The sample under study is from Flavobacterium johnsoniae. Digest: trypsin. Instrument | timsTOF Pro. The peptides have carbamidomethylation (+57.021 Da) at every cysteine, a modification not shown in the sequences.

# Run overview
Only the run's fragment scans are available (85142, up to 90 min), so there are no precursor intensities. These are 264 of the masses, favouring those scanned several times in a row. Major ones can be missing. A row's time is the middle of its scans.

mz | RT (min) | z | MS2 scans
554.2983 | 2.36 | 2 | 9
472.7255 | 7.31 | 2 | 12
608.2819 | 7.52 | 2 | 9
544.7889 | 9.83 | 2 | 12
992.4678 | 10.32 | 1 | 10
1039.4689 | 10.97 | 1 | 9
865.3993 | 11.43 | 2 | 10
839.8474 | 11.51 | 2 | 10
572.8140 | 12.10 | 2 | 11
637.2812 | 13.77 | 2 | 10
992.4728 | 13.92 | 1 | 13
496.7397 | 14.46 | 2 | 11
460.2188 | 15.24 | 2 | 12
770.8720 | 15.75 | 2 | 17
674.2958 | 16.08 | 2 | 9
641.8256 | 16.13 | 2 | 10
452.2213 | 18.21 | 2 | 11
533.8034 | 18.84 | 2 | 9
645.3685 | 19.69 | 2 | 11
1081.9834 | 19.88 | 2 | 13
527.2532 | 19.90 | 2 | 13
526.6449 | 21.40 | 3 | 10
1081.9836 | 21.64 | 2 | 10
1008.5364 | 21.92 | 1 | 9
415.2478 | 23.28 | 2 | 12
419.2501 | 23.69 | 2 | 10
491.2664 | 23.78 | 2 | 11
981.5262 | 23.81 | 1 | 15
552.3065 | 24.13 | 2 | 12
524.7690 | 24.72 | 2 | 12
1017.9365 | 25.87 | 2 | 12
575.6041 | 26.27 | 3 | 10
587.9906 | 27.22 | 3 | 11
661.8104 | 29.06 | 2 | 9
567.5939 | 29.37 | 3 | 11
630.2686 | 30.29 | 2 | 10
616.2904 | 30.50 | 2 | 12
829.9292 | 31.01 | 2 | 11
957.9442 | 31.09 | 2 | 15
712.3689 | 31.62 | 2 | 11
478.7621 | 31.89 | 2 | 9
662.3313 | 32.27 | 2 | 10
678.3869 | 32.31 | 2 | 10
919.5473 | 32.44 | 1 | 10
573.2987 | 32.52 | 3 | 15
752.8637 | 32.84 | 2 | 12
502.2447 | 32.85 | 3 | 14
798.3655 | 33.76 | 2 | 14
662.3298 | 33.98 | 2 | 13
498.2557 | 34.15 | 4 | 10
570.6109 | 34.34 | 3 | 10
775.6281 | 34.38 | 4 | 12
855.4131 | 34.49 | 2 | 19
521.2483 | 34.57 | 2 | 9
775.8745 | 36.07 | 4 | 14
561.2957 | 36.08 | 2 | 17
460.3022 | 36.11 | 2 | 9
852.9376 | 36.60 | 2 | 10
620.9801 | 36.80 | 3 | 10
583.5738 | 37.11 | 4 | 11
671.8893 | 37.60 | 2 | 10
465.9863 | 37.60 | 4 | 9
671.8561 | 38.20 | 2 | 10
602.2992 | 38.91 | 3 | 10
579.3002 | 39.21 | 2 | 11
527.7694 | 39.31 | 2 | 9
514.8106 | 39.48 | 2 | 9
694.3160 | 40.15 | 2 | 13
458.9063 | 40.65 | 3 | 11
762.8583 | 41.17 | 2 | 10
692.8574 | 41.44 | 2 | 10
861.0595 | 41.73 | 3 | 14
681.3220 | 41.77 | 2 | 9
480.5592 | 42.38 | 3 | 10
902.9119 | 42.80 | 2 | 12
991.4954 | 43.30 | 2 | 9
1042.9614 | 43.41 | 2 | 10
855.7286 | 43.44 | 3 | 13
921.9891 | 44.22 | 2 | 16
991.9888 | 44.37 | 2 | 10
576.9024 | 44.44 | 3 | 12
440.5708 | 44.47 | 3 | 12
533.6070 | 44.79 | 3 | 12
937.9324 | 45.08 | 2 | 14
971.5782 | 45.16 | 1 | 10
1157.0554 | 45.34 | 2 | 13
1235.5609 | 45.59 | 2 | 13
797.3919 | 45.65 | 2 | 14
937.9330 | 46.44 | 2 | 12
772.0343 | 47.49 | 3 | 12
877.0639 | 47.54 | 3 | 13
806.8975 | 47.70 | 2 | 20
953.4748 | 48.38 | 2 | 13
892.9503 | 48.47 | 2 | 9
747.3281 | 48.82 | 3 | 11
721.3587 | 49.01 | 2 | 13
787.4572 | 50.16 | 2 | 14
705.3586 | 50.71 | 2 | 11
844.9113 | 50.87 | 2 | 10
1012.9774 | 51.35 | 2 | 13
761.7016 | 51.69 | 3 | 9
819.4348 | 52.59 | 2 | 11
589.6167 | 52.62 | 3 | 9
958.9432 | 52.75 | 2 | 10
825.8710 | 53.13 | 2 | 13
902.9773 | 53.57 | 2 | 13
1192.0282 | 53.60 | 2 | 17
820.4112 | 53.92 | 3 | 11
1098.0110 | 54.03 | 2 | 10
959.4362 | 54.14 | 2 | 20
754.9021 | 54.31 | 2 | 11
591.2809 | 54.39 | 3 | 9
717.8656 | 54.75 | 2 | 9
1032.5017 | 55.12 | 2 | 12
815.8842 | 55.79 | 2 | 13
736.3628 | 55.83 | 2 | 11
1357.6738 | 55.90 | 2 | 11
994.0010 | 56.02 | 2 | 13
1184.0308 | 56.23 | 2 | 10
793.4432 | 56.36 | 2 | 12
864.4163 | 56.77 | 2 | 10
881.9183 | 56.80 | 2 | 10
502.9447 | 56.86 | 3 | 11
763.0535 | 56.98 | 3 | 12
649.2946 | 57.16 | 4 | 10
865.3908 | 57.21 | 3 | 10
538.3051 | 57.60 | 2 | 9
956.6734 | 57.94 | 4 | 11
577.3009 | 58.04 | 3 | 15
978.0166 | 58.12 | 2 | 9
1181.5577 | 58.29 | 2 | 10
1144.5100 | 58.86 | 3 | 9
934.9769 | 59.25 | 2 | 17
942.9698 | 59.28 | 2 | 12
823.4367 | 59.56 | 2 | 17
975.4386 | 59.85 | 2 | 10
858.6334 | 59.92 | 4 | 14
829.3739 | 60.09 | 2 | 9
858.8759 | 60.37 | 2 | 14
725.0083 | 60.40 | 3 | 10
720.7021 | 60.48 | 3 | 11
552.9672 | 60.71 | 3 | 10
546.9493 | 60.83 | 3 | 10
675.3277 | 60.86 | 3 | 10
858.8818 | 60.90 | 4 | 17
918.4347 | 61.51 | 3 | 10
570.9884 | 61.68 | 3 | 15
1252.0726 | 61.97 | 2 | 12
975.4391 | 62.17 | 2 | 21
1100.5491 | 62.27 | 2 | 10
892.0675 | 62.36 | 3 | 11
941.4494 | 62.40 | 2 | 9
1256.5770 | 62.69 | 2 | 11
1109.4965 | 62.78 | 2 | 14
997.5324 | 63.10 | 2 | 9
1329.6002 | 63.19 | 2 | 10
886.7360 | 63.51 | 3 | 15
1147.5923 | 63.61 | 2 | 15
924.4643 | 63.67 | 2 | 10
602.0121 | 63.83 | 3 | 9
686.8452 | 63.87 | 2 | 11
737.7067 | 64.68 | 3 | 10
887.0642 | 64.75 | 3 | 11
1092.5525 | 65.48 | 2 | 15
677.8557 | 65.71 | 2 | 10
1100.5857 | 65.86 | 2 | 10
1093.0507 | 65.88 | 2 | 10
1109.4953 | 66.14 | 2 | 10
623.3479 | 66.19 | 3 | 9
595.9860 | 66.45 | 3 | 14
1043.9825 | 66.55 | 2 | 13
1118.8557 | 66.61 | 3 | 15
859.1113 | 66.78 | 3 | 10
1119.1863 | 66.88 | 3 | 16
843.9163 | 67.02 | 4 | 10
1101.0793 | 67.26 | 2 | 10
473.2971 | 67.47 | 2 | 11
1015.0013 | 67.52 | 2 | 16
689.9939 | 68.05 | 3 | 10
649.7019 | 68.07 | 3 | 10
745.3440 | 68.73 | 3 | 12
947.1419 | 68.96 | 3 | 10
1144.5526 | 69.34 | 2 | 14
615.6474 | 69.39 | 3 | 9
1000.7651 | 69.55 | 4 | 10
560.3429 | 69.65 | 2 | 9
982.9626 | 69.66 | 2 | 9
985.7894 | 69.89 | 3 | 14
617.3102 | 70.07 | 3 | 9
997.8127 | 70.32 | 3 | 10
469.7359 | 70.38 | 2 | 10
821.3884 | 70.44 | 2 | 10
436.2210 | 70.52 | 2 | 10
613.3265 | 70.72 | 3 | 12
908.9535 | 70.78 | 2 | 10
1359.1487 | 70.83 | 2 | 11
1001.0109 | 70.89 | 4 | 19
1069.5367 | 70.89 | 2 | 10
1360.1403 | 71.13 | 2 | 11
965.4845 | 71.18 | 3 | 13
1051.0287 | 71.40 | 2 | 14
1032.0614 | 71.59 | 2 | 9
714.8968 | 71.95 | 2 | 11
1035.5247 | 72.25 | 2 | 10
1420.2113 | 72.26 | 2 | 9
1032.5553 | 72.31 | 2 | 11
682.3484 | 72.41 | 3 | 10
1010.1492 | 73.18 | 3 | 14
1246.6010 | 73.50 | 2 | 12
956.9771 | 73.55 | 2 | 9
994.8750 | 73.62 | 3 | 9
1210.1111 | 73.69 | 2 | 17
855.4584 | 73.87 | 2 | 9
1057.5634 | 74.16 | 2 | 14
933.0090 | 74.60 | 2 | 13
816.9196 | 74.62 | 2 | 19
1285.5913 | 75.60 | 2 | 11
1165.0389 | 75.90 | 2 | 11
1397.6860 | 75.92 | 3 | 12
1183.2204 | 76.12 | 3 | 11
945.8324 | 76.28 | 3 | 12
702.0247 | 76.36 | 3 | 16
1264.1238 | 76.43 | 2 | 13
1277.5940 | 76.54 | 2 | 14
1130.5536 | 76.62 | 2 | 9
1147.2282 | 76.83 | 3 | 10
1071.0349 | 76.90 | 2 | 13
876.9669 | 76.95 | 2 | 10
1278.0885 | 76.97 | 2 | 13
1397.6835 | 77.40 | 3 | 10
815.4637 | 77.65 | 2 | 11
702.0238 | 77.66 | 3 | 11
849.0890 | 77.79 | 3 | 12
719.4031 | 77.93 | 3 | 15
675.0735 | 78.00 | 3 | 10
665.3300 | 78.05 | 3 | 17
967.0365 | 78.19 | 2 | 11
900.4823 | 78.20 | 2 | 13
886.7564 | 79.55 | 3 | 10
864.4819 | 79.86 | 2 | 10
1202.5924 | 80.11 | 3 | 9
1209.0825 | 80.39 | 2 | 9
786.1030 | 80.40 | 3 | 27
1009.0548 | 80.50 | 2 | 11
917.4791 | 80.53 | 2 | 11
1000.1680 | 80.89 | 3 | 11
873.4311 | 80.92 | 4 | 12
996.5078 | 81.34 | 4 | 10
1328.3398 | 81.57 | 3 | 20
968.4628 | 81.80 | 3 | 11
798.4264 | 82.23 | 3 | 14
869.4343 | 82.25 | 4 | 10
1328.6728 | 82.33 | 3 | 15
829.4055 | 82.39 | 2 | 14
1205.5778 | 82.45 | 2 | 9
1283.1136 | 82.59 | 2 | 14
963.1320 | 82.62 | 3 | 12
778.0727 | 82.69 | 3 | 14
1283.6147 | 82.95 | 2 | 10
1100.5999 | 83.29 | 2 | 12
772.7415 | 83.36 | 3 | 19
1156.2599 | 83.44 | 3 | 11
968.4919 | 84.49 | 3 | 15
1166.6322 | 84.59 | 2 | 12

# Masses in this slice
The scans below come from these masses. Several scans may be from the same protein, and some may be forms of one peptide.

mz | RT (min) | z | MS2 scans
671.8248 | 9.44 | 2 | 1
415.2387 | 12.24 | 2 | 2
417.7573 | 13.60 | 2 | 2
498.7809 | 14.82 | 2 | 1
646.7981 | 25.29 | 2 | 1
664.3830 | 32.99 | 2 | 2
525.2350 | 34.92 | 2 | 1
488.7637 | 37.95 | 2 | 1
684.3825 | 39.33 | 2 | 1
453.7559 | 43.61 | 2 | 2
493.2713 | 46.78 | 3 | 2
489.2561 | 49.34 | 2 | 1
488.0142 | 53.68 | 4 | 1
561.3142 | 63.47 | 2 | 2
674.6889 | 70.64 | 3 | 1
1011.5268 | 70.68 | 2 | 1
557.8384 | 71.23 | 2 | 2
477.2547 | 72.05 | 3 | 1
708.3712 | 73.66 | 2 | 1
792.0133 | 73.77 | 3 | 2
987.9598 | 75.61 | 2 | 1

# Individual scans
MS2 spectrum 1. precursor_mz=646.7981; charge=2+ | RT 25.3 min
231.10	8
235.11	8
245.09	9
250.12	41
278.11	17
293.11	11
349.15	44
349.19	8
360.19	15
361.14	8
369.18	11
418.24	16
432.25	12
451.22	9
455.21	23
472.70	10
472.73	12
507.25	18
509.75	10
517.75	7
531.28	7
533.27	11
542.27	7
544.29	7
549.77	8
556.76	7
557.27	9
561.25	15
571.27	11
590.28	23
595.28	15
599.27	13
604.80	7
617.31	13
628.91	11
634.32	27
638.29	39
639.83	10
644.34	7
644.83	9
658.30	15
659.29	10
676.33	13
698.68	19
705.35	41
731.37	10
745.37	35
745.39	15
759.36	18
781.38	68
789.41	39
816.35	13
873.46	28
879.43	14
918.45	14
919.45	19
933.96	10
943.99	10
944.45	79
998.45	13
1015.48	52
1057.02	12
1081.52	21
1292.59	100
Matched peaks: 250.12: a2 | 278.11: b2 | 349.15: b3 | 418.24: y3 | 472.73: y7++ | 533.27: y4 | 634.32: y5 | 638.29: prec-NH3++ | 781.38: y6 | 944.45: y7 | 998.45: y8-NH3 | 1015.48: y8 | 1292.59: prec
Suggested sequence: NYAYFTDRDK
Match confidence: very high, 99%
Source protein: CubicO group peptidase, beta-lactamase class C family (SAMN05444388_102346, A0A1M5J2I6)

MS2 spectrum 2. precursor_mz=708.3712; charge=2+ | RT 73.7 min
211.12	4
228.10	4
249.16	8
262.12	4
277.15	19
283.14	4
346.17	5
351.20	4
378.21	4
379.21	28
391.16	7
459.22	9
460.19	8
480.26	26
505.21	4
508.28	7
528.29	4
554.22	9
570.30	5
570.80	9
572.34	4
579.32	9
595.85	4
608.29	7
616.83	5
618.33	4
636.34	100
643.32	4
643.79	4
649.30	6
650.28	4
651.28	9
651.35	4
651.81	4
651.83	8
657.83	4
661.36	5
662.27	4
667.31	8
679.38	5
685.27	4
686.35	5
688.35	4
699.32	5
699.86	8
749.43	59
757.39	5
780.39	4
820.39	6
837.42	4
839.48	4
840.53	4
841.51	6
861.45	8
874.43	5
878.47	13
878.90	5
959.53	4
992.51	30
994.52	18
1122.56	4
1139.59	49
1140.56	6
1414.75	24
Matched peaks: 249.16: a2 | 277.15: b2 | 379.21: y3 | 391.16: internal-FNE | 480.26: y4 | 554.22: internal-YFNE | 570.30: y10++ | 579.32: y5 | 618.33: y6-H2O | 636.34: y6 | 643.32: y11-NH3++ | 649.30: b5-H2O | 650.28: b5-NH3 | 651.83: y11++ | 667.31: b5 | 699.86: prec-NH3++ | 749.43: y7 | 780.39: b6 | 820.39: b7-NH3 | 837.42: b7 | 861.45: y8-NH3 | 878.47: y8 | 992.51: y9 | 1122.56: y10-NH3 | 1139.59: y10
Suggested sequence: LYFNEIGVTGFR
Match confidence: very high, 99%
Source protein: Oxygen tolerance (SAMN05444388_10993, A0A1M5S1N8)

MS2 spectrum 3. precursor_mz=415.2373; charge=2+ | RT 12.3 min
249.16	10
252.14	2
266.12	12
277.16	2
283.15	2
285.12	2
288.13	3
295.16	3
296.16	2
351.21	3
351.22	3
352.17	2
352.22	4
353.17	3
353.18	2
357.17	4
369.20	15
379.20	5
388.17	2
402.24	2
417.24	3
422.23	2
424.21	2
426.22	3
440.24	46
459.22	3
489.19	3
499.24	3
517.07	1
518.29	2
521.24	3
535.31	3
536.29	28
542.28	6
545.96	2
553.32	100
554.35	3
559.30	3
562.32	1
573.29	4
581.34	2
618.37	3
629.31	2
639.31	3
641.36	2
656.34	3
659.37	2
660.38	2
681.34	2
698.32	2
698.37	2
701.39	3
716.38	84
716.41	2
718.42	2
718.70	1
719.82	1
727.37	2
Matched peaks: 249.16: a2 | 266.12: internal-AGH | 277.16: b2 | 352.17: y3-NH3 | 369.20: y3 | 422.23: y4-H2O | 440.24: y4 | 536.29: y5-NH3 | 553.32: y5 | 716.38: y6
Suggested sequence: IYIAGHR
Match confidence: very high, 99%
Source protein: GDP-L-fucose synthase (fcl, A5FN44)

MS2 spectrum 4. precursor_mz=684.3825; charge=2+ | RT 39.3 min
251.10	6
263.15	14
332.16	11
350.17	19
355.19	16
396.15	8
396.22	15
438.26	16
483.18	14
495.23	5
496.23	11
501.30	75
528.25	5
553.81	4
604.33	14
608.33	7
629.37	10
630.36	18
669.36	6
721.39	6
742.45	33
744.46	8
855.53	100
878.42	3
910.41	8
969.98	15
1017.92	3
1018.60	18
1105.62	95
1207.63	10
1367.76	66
Matched peaks: 332.16: b3-H2O | 350.17: b3 | 495.23: b4-H2O | 501.30: y4 | 629.37: y5 | 721.39: b6-H2O | 742.45: y6 | 855.53: y7 | 1018.60: y8 | 1105.62: y9 | 1367.76: prec
Suggested sequence: VYSYILQPEKK
Match confidence: very high, 99%
Source protein: Oxygen tolerance (SAMN05444388_10993, A0A1M5S1N8)

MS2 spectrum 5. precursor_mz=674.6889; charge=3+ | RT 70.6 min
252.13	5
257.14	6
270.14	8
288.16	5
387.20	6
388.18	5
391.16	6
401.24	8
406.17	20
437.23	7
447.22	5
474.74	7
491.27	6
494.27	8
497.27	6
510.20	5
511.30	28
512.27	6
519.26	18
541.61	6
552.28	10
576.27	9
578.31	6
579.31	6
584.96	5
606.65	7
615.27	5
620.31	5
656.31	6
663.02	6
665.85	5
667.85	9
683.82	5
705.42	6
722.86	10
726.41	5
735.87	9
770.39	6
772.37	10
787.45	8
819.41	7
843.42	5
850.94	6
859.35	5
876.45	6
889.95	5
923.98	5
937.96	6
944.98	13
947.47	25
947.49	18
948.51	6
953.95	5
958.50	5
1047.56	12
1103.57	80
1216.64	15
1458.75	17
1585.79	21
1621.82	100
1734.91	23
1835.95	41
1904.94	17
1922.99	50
Matched peaks: 270.14: b3-H2O | 288.16: b3 | 401.24: b4 | 406.17: internal-YQN | 494.27: y4-NH3 | 511.30: y4 | 519.26: internal-IYQN | 552.28: y9++ | 665.85: y11++ | 787.45: y6 | 947.47: y7 | 958.50: b9-H2O | 1103.57: y9 | 1216.64: y10 | 1458.75: y12 | 1621.82: y13 | 1734.91: y14 | 1835.95: y15 | 1904.94: y16-H2O | 1922.99: y16
Suggested sequence: VSTIYQNIGVCYLHLNK
Match confidence: very high, 99%
Source protein: histidine kinase (SAMN05444388_101500, A0A1M5GP24)

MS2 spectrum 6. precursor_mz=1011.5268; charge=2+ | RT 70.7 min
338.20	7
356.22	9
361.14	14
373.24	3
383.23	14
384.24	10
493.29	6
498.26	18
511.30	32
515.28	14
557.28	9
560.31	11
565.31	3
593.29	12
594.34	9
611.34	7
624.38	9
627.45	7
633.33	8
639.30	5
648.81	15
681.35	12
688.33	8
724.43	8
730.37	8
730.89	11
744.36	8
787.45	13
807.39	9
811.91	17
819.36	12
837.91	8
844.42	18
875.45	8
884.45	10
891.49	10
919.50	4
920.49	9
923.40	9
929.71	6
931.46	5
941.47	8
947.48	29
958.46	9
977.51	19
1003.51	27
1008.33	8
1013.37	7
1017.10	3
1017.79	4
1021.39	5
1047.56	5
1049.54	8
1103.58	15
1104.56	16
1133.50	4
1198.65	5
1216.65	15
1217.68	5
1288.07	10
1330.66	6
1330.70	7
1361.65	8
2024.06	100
Same neutral mass as scan 5, in a different charge state and at about the same time. Shared peaks include that scan's y4, y6, y7, y9 and y10.
Matched peaks: 383.23: b4-H2O | 511.30: y4 | 624.38: y5 | 787.45: y6 | 891.49: a8 | 919.50: b8 | 947.48: y7 | 1103.58: y9 | 1216.65: y10 | 1330.70: y11
Suggested sequence: VSTIYQNIGVCYLHLNK
Match confidence: high, 90%
Source protein: histidine kinase (SAMN05444388_101500, A0A1M5GP24)

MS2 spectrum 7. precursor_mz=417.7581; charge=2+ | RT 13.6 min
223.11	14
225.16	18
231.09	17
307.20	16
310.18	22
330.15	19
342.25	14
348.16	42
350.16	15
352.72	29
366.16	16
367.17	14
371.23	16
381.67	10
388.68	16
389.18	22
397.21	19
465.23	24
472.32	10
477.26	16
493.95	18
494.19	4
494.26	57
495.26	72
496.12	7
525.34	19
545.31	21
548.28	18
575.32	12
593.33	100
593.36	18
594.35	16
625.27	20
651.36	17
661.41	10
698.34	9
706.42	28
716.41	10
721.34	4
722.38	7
Matched peaks: 310.18: y2 | 330.15: internal-PSY-H2O | 348.16: internal-PSY | 397.21: y3 | 494.26: y4 | 525.34: b5 | 575.32: y5-H2O | 593.33: y5 | 706.42: y6
Suggested sequence: KIVPSYK
Match confidence: very high, 98%
Source protein: CubicO group peptidase, beta-lactamase class C family (SAMN05444388_102346, A0A1M5J2I6)

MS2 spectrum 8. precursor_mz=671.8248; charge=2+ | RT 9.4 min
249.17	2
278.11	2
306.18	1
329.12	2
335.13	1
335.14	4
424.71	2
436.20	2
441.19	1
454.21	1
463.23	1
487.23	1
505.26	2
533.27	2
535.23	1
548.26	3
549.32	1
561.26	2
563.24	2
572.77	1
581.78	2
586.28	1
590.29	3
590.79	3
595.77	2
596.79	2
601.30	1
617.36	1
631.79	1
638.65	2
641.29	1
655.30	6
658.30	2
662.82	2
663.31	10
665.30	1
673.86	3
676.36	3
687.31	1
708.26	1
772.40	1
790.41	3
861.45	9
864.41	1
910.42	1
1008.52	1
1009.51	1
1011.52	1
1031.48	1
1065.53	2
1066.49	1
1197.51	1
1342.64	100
Matched peaks: 278.11: b2 | 335.14: b3 | 533.27: y10++ | 535.23: b5-H2O | 548.26: y5 | 581.78: y11-NH3++ | 590.29: y11++ | 590.79: y11++ isotope | 662.82: prec-H2O++ | 663.31: prec-NH3++ | 676.36: y6 | 772.40: y7-H2O | 790.41: y7 | 861.45: y8 | 1008.52: y9 | 1065.53: y10 | 1342.64: prec
Suggested sequence: YNGFANKNEGTK
Match confidence: very high, 99%
Source protein: CubicO group peptidase, beta-lactamase class C family (SAMN05444388_102346, A0A1M5J2I6)

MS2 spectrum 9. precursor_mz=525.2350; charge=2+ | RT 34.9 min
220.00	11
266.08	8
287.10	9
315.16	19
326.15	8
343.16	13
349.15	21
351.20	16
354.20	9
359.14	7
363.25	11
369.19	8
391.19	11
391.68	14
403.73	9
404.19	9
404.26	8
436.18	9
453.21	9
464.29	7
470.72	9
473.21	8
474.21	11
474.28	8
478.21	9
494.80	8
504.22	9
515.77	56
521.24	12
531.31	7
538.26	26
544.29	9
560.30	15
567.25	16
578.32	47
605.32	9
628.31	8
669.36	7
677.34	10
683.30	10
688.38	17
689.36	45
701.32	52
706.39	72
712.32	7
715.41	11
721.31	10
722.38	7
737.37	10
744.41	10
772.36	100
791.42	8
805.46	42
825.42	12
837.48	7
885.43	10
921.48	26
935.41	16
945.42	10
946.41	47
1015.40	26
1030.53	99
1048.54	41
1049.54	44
Against scan 1, the neutral mass is about 243.13 Da lighter. Recurring here: that scan's b3. Shifted by that mass: that scan's y5 to 391.19 (y3 here), y6 to 538.26 (y4 here), y7 to 701.32 (y5 here), y8 to 772.36 (y6 here).
Matched peaks: 349.15: b3 | 391.19: y3 | 521.24: y4-NH3 | 538.26: y4 | 701.32: y5 | 772.36: y6 | 935.41: y7
Suggested sequence: NYAYFTDR
Match confidence: very high, 99%
Source protein: CubicO group peptidase, beta-lactamase class C family (SAMN05444388_102346, A0A1M5J2I6)
Likely also present: QDVQNLGFK, 2+, precursor 524.78. Ions: 351.20: y3 | 578.32: y5 | 706.39: y6 | 805.46: y7

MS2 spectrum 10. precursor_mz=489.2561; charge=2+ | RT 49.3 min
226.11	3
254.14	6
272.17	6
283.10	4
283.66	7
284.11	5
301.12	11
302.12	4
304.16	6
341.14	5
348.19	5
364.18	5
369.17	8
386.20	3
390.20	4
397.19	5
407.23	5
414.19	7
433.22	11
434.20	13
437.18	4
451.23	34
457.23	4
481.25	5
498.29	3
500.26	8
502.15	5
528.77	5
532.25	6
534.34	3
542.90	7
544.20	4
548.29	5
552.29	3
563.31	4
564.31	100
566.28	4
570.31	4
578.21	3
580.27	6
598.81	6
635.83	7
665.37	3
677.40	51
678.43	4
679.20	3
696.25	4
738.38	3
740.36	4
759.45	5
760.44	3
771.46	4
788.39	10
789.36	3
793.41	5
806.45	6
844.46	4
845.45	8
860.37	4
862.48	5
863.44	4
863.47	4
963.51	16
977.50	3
Matched peaks: 283.10: b3-H2O | 301.12: b3 | 304.16: y2 | 386.20: a4 | 390.20: internal-IFE | 414.19: b4 | 433.22: y3-H2O | 434.20: y3-NH3 | 451.23: y3 | 564.31: y4 | 677.40: y5 | 844.46: y7-H2O | 845.45: y7-NH3 | 862.48: y7 | 977.50: prec
Suggested sequence: N(deam)GQIIFER
Match confidence: high, 85%
Also possible: NGQ(deam)IIFER, very low, 10%
Source protein: CubicO group peptidase, beta-lactamase class C family (SAMN05444388_102346, A0A1M5J2I6)

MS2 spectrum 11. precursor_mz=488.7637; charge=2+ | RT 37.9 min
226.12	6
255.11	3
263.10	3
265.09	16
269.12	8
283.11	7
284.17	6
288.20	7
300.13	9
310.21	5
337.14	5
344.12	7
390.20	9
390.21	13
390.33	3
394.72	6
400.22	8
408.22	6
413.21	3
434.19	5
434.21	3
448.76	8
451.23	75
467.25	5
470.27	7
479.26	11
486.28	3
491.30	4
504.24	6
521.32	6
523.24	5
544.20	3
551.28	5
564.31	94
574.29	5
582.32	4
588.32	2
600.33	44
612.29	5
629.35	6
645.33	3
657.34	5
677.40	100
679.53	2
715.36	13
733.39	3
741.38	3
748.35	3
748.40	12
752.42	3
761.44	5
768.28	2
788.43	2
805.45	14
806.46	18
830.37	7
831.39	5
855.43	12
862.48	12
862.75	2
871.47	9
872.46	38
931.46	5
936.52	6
Against scan 10, this peptide measures about 0.98 Da lighter. Shared peaks include scan 10's y3, y4, y5 and y7. Moved by the same mass: that scan's b3 to 300.13, b4 to 413.21.
Matched peaks: 283.11: b3-NH3 | 300.13: b3 | 394.72: y6-NH3++ | 413.21: b4 | 434.21: y3-NH3 | 451.23: y3 | 564.31: y4 | 677.40: y5 | 788.43: y6-NH3 | 805.45: y6 | 862.48: y7
Suggested sequence: NGQIIFER
Match confidence: very high, 99%
Source protein: CubicO group peptidase, beta-lactamase class C family (SAMN05444388_102346, A0A1M5J2I6)

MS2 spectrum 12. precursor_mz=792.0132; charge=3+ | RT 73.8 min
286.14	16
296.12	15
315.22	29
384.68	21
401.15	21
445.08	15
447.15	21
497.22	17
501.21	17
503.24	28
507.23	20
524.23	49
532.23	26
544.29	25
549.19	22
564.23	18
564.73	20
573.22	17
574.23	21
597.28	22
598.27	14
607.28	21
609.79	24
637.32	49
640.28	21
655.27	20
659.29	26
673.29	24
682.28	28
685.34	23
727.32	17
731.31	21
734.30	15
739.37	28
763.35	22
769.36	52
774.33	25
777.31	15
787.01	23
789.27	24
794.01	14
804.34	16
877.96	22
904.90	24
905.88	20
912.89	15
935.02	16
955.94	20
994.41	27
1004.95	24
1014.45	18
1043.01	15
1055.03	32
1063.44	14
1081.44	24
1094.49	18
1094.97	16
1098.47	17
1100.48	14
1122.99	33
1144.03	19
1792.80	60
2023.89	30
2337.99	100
Matched peaks: 384.68: y6++ | 447.15: b4-H2O | 497.22: y8-H2O++ | 524.23: y4 | 573.22: b10-H2O++ | 597.28: y10-H2O++ | 637.32: y5 | 673.29: b12-H2O++ | 682.28: b12++ | 904.90: y15++ | 994.41: y8-NH3 | 1081.44: y9-NH3 | 1094.49: y18++ | 1098.47: y9 | 1122.99: y19++
Suggested sequence: EGYDTFHPSELSNEMLDDFK
Match confidence: high, 90%
Source protein: Uncharacterized protein (Fjoh_1662, A5FJB9)

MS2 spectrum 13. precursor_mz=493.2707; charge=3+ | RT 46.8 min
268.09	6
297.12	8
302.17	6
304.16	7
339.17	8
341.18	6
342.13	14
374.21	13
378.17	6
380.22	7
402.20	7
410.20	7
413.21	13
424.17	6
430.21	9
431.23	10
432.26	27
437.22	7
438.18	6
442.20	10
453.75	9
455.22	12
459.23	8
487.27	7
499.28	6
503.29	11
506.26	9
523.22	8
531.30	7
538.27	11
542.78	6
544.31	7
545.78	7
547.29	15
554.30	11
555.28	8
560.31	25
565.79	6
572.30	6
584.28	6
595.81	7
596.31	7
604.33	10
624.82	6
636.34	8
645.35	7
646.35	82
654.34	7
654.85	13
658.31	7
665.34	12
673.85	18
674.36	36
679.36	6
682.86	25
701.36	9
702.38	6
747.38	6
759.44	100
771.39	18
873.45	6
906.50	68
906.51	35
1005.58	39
Matched peaks: 304.16: y2 | 341.18: b4-H2O | 380.22: y6++ | 402.20: internal-TSNV | 432.26: y3 | 453.75: y7++ | 455.22: b5-H2O | 487.27: prec-H2O+++ | 503.29: y8++ | 544.31: a6 | 547.29: y4 | 554.30: b6-H2O | 555.28: b6-NH3 | 560.31: y9++ | 572.30: b6 | 645.35: y11-H2O++ | 646.35: y5 | 654.34: y11++ | 673.85: y12-H2O++ | 674.36: y12-NH3++ | 682.86: y12++ | 701.36: b7-H2O | 759.44: y6 | 906.50: y7 | 1005.58: y8
Suggested sequence: LGTSNVFIVDKER
Match confidence: very high, 99%
Source protein: Uncharacterized protein (Fjoh_1662, A5FJB9)

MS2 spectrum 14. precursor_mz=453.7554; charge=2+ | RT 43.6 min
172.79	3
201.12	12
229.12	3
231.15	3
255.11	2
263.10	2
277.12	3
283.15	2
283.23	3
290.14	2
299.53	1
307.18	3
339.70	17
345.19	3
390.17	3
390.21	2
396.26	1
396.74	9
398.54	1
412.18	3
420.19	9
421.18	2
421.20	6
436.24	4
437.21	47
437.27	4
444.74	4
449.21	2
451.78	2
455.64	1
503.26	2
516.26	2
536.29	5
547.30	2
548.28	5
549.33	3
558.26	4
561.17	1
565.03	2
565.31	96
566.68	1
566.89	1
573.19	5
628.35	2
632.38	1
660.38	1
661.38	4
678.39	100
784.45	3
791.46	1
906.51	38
Matched peaks: 201.12: a2 | 229.12: b2 | 263.10: internal-FD | 283.15: y4++ | 290.14: y2 | 339.70: y5++ | 420.19: y3-NH3 | 437.21: y3 | 444.74: prec-H2O++ | 547.30: y4-H2O | 548.28: y4-NH3 | 565.31: y4 | 660.38: y5-H2O | 678.39: y5 | 791.46: y6 | 906.51: prec
Suggested sequence: DLLKFDR
Match confidence: very high, 99%
Source protein: CubicO group peptidase, beta-lactamase class C family (SAMN05444388_102346, A0A1M5J2I6)

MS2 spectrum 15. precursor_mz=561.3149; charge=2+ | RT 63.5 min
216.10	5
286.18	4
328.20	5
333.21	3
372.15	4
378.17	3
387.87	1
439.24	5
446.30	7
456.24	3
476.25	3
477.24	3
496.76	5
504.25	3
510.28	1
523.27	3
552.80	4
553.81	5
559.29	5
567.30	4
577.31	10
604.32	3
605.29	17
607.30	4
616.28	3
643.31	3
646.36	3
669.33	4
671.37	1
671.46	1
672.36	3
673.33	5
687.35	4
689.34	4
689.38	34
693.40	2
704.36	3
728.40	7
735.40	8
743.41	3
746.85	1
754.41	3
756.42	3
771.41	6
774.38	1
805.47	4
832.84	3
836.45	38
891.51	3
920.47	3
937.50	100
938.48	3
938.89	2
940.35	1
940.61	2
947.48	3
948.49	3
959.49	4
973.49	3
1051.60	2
Matched peaks: 286.18: b3 | 333.21: y3 | 456.24: internal-ENLV | 504.25: internal-FENL | 552.80: prec-NH3++ | 671.37: y6-H2O | 672.36: y6-NH3 | 689.38: y6 | 836.45: y7 | 920.47: y8-NH3 | 937.50: y8
Suggested sequence: AITFENLVSK
Match confidence: very high, 99%
Source protein: histidine kinase (SAMN05444388_101500, A0A1M5GP24)

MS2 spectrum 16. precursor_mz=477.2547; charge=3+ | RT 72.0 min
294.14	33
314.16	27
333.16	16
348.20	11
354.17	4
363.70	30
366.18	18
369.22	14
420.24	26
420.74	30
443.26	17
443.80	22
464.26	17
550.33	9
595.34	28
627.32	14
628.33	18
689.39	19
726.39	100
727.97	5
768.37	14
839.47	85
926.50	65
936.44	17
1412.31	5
Matched peaks: 314.16: y5++ | 363.70: y6++ | 366.18: internal-HDL | 420.24: y7++ | 627.32: y5 | 628.33: b11++ | 726.39: y6 | 839.47: y7 | 926.50: y8
Suggested sequence: DQLFSIVSHDLR
Match confidence: high, 90%
Source protein: histidine kinase (SAMN05444388_101500, A0A1M5GP24)

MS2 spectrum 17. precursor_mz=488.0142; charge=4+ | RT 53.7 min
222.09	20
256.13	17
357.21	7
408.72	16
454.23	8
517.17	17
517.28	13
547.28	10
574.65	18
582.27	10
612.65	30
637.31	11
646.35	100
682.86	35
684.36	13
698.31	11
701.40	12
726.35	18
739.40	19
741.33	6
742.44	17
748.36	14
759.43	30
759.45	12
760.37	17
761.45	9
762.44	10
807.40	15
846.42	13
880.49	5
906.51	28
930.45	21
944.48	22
Compared with scan 13, this peptide measures about 471.24 Da heavier. Recurring here: that scan's y4, y5, y6, y7 and y12++.
Matched peaks: 357.21: internal-DKL | 454.23: b4-H2O | 547.28: y4 | 612.65: y16+++ | 646.35: y5 | 682.86: y12++ | 739.40: y13++ | 759.43: y6 | 906.51: y7 | 944.48: b9
Suggested sequence: LDDKLGTSNVFIVDKER
Match confidence: very high, 99%
Source protein: Uncharacterized protein (Fjoh_1662, A5FJB9)

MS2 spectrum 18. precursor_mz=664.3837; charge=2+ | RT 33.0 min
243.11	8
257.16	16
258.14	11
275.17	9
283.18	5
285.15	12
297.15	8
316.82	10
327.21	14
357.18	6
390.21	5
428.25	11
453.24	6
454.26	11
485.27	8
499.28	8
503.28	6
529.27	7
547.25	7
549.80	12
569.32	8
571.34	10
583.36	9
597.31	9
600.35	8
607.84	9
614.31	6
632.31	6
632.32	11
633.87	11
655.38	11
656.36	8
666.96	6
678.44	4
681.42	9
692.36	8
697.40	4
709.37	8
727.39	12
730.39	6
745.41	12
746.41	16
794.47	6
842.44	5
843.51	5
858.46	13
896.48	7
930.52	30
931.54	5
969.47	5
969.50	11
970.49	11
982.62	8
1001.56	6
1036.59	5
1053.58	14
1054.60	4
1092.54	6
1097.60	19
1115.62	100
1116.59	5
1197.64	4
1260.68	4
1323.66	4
Matched peaks: 257.16: y2-H2O | 275.17: y2 | 327.21: b3 | 357.18: internal-LDQ | 390.21: y3 | 428.25: y7-H2O++ | 485.27: y4-H2O | 503.28: y4 | 549.80: y10-NH3++ | 583.36: b6 | 607.84: y11++ | 614.31: y5-H2O | 632.32: y5 | 655.38: prec-H2O++ | 678.44: b7-H2O | 727.39: y6-H2O | 745.41: y6 | 930.52: y8 | 1001.56: y9 | 1053.58: b10 | 1097.60: y10-H2O | 1115.62: y10 | 1197.64: y11-NH3
Suggested sequence: LVNAGKIELDQK
Match confidence: very high, 99%
Source protein: CubicO group peptidase, beta-lactamase class C family (SAMN05444388_102346, A0A1M5J2I6)

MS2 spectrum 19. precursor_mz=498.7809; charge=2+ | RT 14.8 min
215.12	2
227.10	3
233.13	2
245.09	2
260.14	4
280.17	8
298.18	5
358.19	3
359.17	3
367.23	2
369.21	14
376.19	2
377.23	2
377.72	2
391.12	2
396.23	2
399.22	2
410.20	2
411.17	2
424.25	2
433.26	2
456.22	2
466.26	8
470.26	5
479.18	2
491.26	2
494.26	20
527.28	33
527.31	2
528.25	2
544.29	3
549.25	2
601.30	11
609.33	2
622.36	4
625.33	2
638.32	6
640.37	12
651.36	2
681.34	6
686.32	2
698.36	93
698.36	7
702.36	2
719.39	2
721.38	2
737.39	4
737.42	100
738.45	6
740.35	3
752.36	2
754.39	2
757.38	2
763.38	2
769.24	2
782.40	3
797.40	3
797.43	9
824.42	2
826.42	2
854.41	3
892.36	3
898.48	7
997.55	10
Matched peaks: 260.14: b2 | 369.21: y7++ | 424.25: y8-H2O++ | 433.26: y8++ | 470.26: y4 | 494.26: internal-PLGPE | 527.28: y5 | 527.31: b5 | 622.36: y6-H2O | 640.37: y6 | 737.42: y7
Suggested sequence: MKPLGPEPK
Match confidence: very high, 99%
Source protein: CubicO group peptidase, beta-lactamase class C family (SAMN05444388_102346, A0A1M5J2I6)

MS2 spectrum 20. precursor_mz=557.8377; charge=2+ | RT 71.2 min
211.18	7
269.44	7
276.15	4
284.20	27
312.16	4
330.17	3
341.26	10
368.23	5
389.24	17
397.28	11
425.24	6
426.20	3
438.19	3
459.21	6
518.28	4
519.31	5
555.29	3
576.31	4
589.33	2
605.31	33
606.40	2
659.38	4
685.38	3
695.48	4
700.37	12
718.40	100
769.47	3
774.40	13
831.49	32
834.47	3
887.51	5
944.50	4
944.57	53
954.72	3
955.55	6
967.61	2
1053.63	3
Matched peaks: 276.15: y2 | 284.20: b3 | 312.16: internal-ISE-H2O | 330.17: internal-ISE | 389.24: y3 | 397.28: b4 | 459.21: internal-SELE | 518.28: y4 | 605.31: y5 | 718.40: y6 | 831.49: y7 | 944.57: y8
Suggested sequence: AVLIISELEK
Match confidence: very high, 99%
Source protein: Oxygen tolerance (SAMN05444388_10993, A0A1M5S1N8)

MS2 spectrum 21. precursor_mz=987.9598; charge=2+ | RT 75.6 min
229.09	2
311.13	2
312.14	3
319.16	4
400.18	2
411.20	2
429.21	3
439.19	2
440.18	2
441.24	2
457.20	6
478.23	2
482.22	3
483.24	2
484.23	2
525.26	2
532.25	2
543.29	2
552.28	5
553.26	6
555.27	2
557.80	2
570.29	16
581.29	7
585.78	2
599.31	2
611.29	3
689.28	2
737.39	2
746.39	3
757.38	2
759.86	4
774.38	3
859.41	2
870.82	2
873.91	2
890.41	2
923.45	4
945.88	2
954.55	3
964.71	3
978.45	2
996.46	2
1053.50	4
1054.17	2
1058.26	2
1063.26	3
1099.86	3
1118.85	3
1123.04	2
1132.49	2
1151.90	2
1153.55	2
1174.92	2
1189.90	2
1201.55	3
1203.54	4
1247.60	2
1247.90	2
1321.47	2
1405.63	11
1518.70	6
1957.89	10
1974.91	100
Matched peaks: 229.09: b3 | 311.13: b4-NH3 | 319.16: y3 | 400.18: internal-NGVE | 439.19: b5-H2O | 440.18: b5-NH3 | 457.20: b5 | 482.22: y4 | 552.28: b6-H2O | 553.26: b6-NH3 | 570.29: b6 | 581.29: y5 | 759.86: y13++ | 774.38: b8 | 873.91: y15++ | 923.45: y8 | 1201.55: y10 | 1405.63: y12 | 1518.70: y13 | 1974.91: prec
Suggested sequence: GNGVEIGFDYLDNVYGDK
Match confidence: high, 90%
Source protein: CubicO group peptidase, beta-lactamase class C family (SAMN05444388_102346, A0A1M5J2I6)

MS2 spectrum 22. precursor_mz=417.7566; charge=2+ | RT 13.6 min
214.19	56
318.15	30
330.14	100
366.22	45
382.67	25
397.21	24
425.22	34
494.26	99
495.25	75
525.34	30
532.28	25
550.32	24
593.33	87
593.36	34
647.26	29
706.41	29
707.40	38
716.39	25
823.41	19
The same precursor as scan 7 and at about the same time. The peaks in common include that scan's b5, y3, y4, y5 and y6.
Matched peaks: 214.19: a2 | 397.21: y3 | 494.26: y4 | 525.34: b5 | 593.33: y5 | 706.41: y6
Suggested sequence: KIVPSYK
Match confidence: very high, 99%
Source protein: CubicO group peptidase, beta-lactamase class C family (SAMN05444388_102346, A0A1M5J2I6)

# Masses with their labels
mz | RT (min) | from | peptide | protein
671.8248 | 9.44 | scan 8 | YNGFANKNEGTK | CubicO group peptidase, beta-lactamase class C family (A0A1M5J2I6)
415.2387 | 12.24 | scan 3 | IYIAGHR | fcl
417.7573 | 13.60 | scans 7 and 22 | KIVPSYK | CubicO group peptidase, beta-lactamase class C family (A0A1M5J2I6)
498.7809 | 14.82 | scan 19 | MKPLGPEPK | CubicO group peptidase, beta-lactamase class C family (A0A1M5J2I6)
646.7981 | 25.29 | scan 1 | NYAYFTDRDK | CubicO group peptidase, beta-lactamase class C family (A0A1M5J2I6)
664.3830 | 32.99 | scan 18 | LVNAGKIELDQK | CubicO group peptidase, beta-lactamase class C family (A0A1M5J2I6)
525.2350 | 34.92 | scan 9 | NYAYFTDR | CubicO group peptidase, beta-lactamase class C family (A0A1M5J2I6)
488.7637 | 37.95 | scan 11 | NGQIIFER | CubicO group peptidase, beta-lactamase class C family (A0A1M5J2I6)
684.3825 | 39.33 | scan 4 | VYSYILQPEKK | Oxygen tolerance (A0A1M5S1N8)
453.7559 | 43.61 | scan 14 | DLLKFDR | CubicO group peptidase, beta-lactamase class C family (A0A1M5J2I6)
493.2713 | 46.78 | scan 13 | LGTSNVFIVDKER | Uncharacterized protein (A5FJB9)
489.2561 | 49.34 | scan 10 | N(deam)GQIIFER (site uncertain) | CubicO group peptidase, beta-lactamase class C family (A0A1M5J2I6)
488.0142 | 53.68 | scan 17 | LDDKLGTSNVFIVDKER | Uncharacterized protein (A5FJB9)
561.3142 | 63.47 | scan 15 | AITFENLVSK | histidine kinase (A0A1M5GP24)
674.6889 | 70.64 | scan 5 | VSTIYQNIGVCYLHLNK | histidine kinase (A0A1M5GP24)
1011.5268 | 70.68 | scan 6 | VSTIYQNIGVCYLHLNK | histidine kinase (A0A1M5GP24)
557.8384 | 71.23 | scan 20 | AVLIISELEK | Oxygen tolerance (A0A1M5S1N8)
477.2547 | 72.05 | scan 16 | DQLFSIVSHDLR | histidine kinase (A0A1M5GP24)
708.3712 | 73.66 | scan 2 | LYFNEIGVTGFR | Oxygen tolerance (A0A1M5S1N8)
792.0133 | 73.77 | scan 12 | EGYDTFHPSELSNEMLDDFK | Uncharacterized protein (A5FJB9)
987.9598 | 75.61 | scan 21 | GNGVEIGFDYLDNVYGDK | CubicO group peptidase, beta-lactamase class C family (A0A1M5J2I6)

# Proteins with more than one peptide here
- Scans 1, 7, 8, 9, 10, 11, 14, 18, 19, 21 and 22: 9 peptides of CubicO group peptidase, beta-lactamase class C family (SAMN05444388_102346, A0A1M5J2I6). These scans cover residues 43-51, 86-105, 129-140, 167-176, 259-283 and 291-297 of its 398 residues.
- Scans 2, 4 and 20: 3 peptides of Oxygen tolerance (SAMN05444388_10993, A0A1M5S1N8). These scans cover residues 81-91, 165-176 and 572-581 of its 584 residues.
- Scans 5, 6, 15 and 16: 3 peptides of histidine kinase (SAMN05444388_101500, A0A1M5GP24). These scans cover residues 153-169, 352-363 and 448-457 of its 576 residues.
- Scans 12, 13 and 17: 3 peptides of Uncharacterized protein (Fjoh_1662, A5FJB9). These scans cover residues 145-161 and 179-198 of its 218 residues.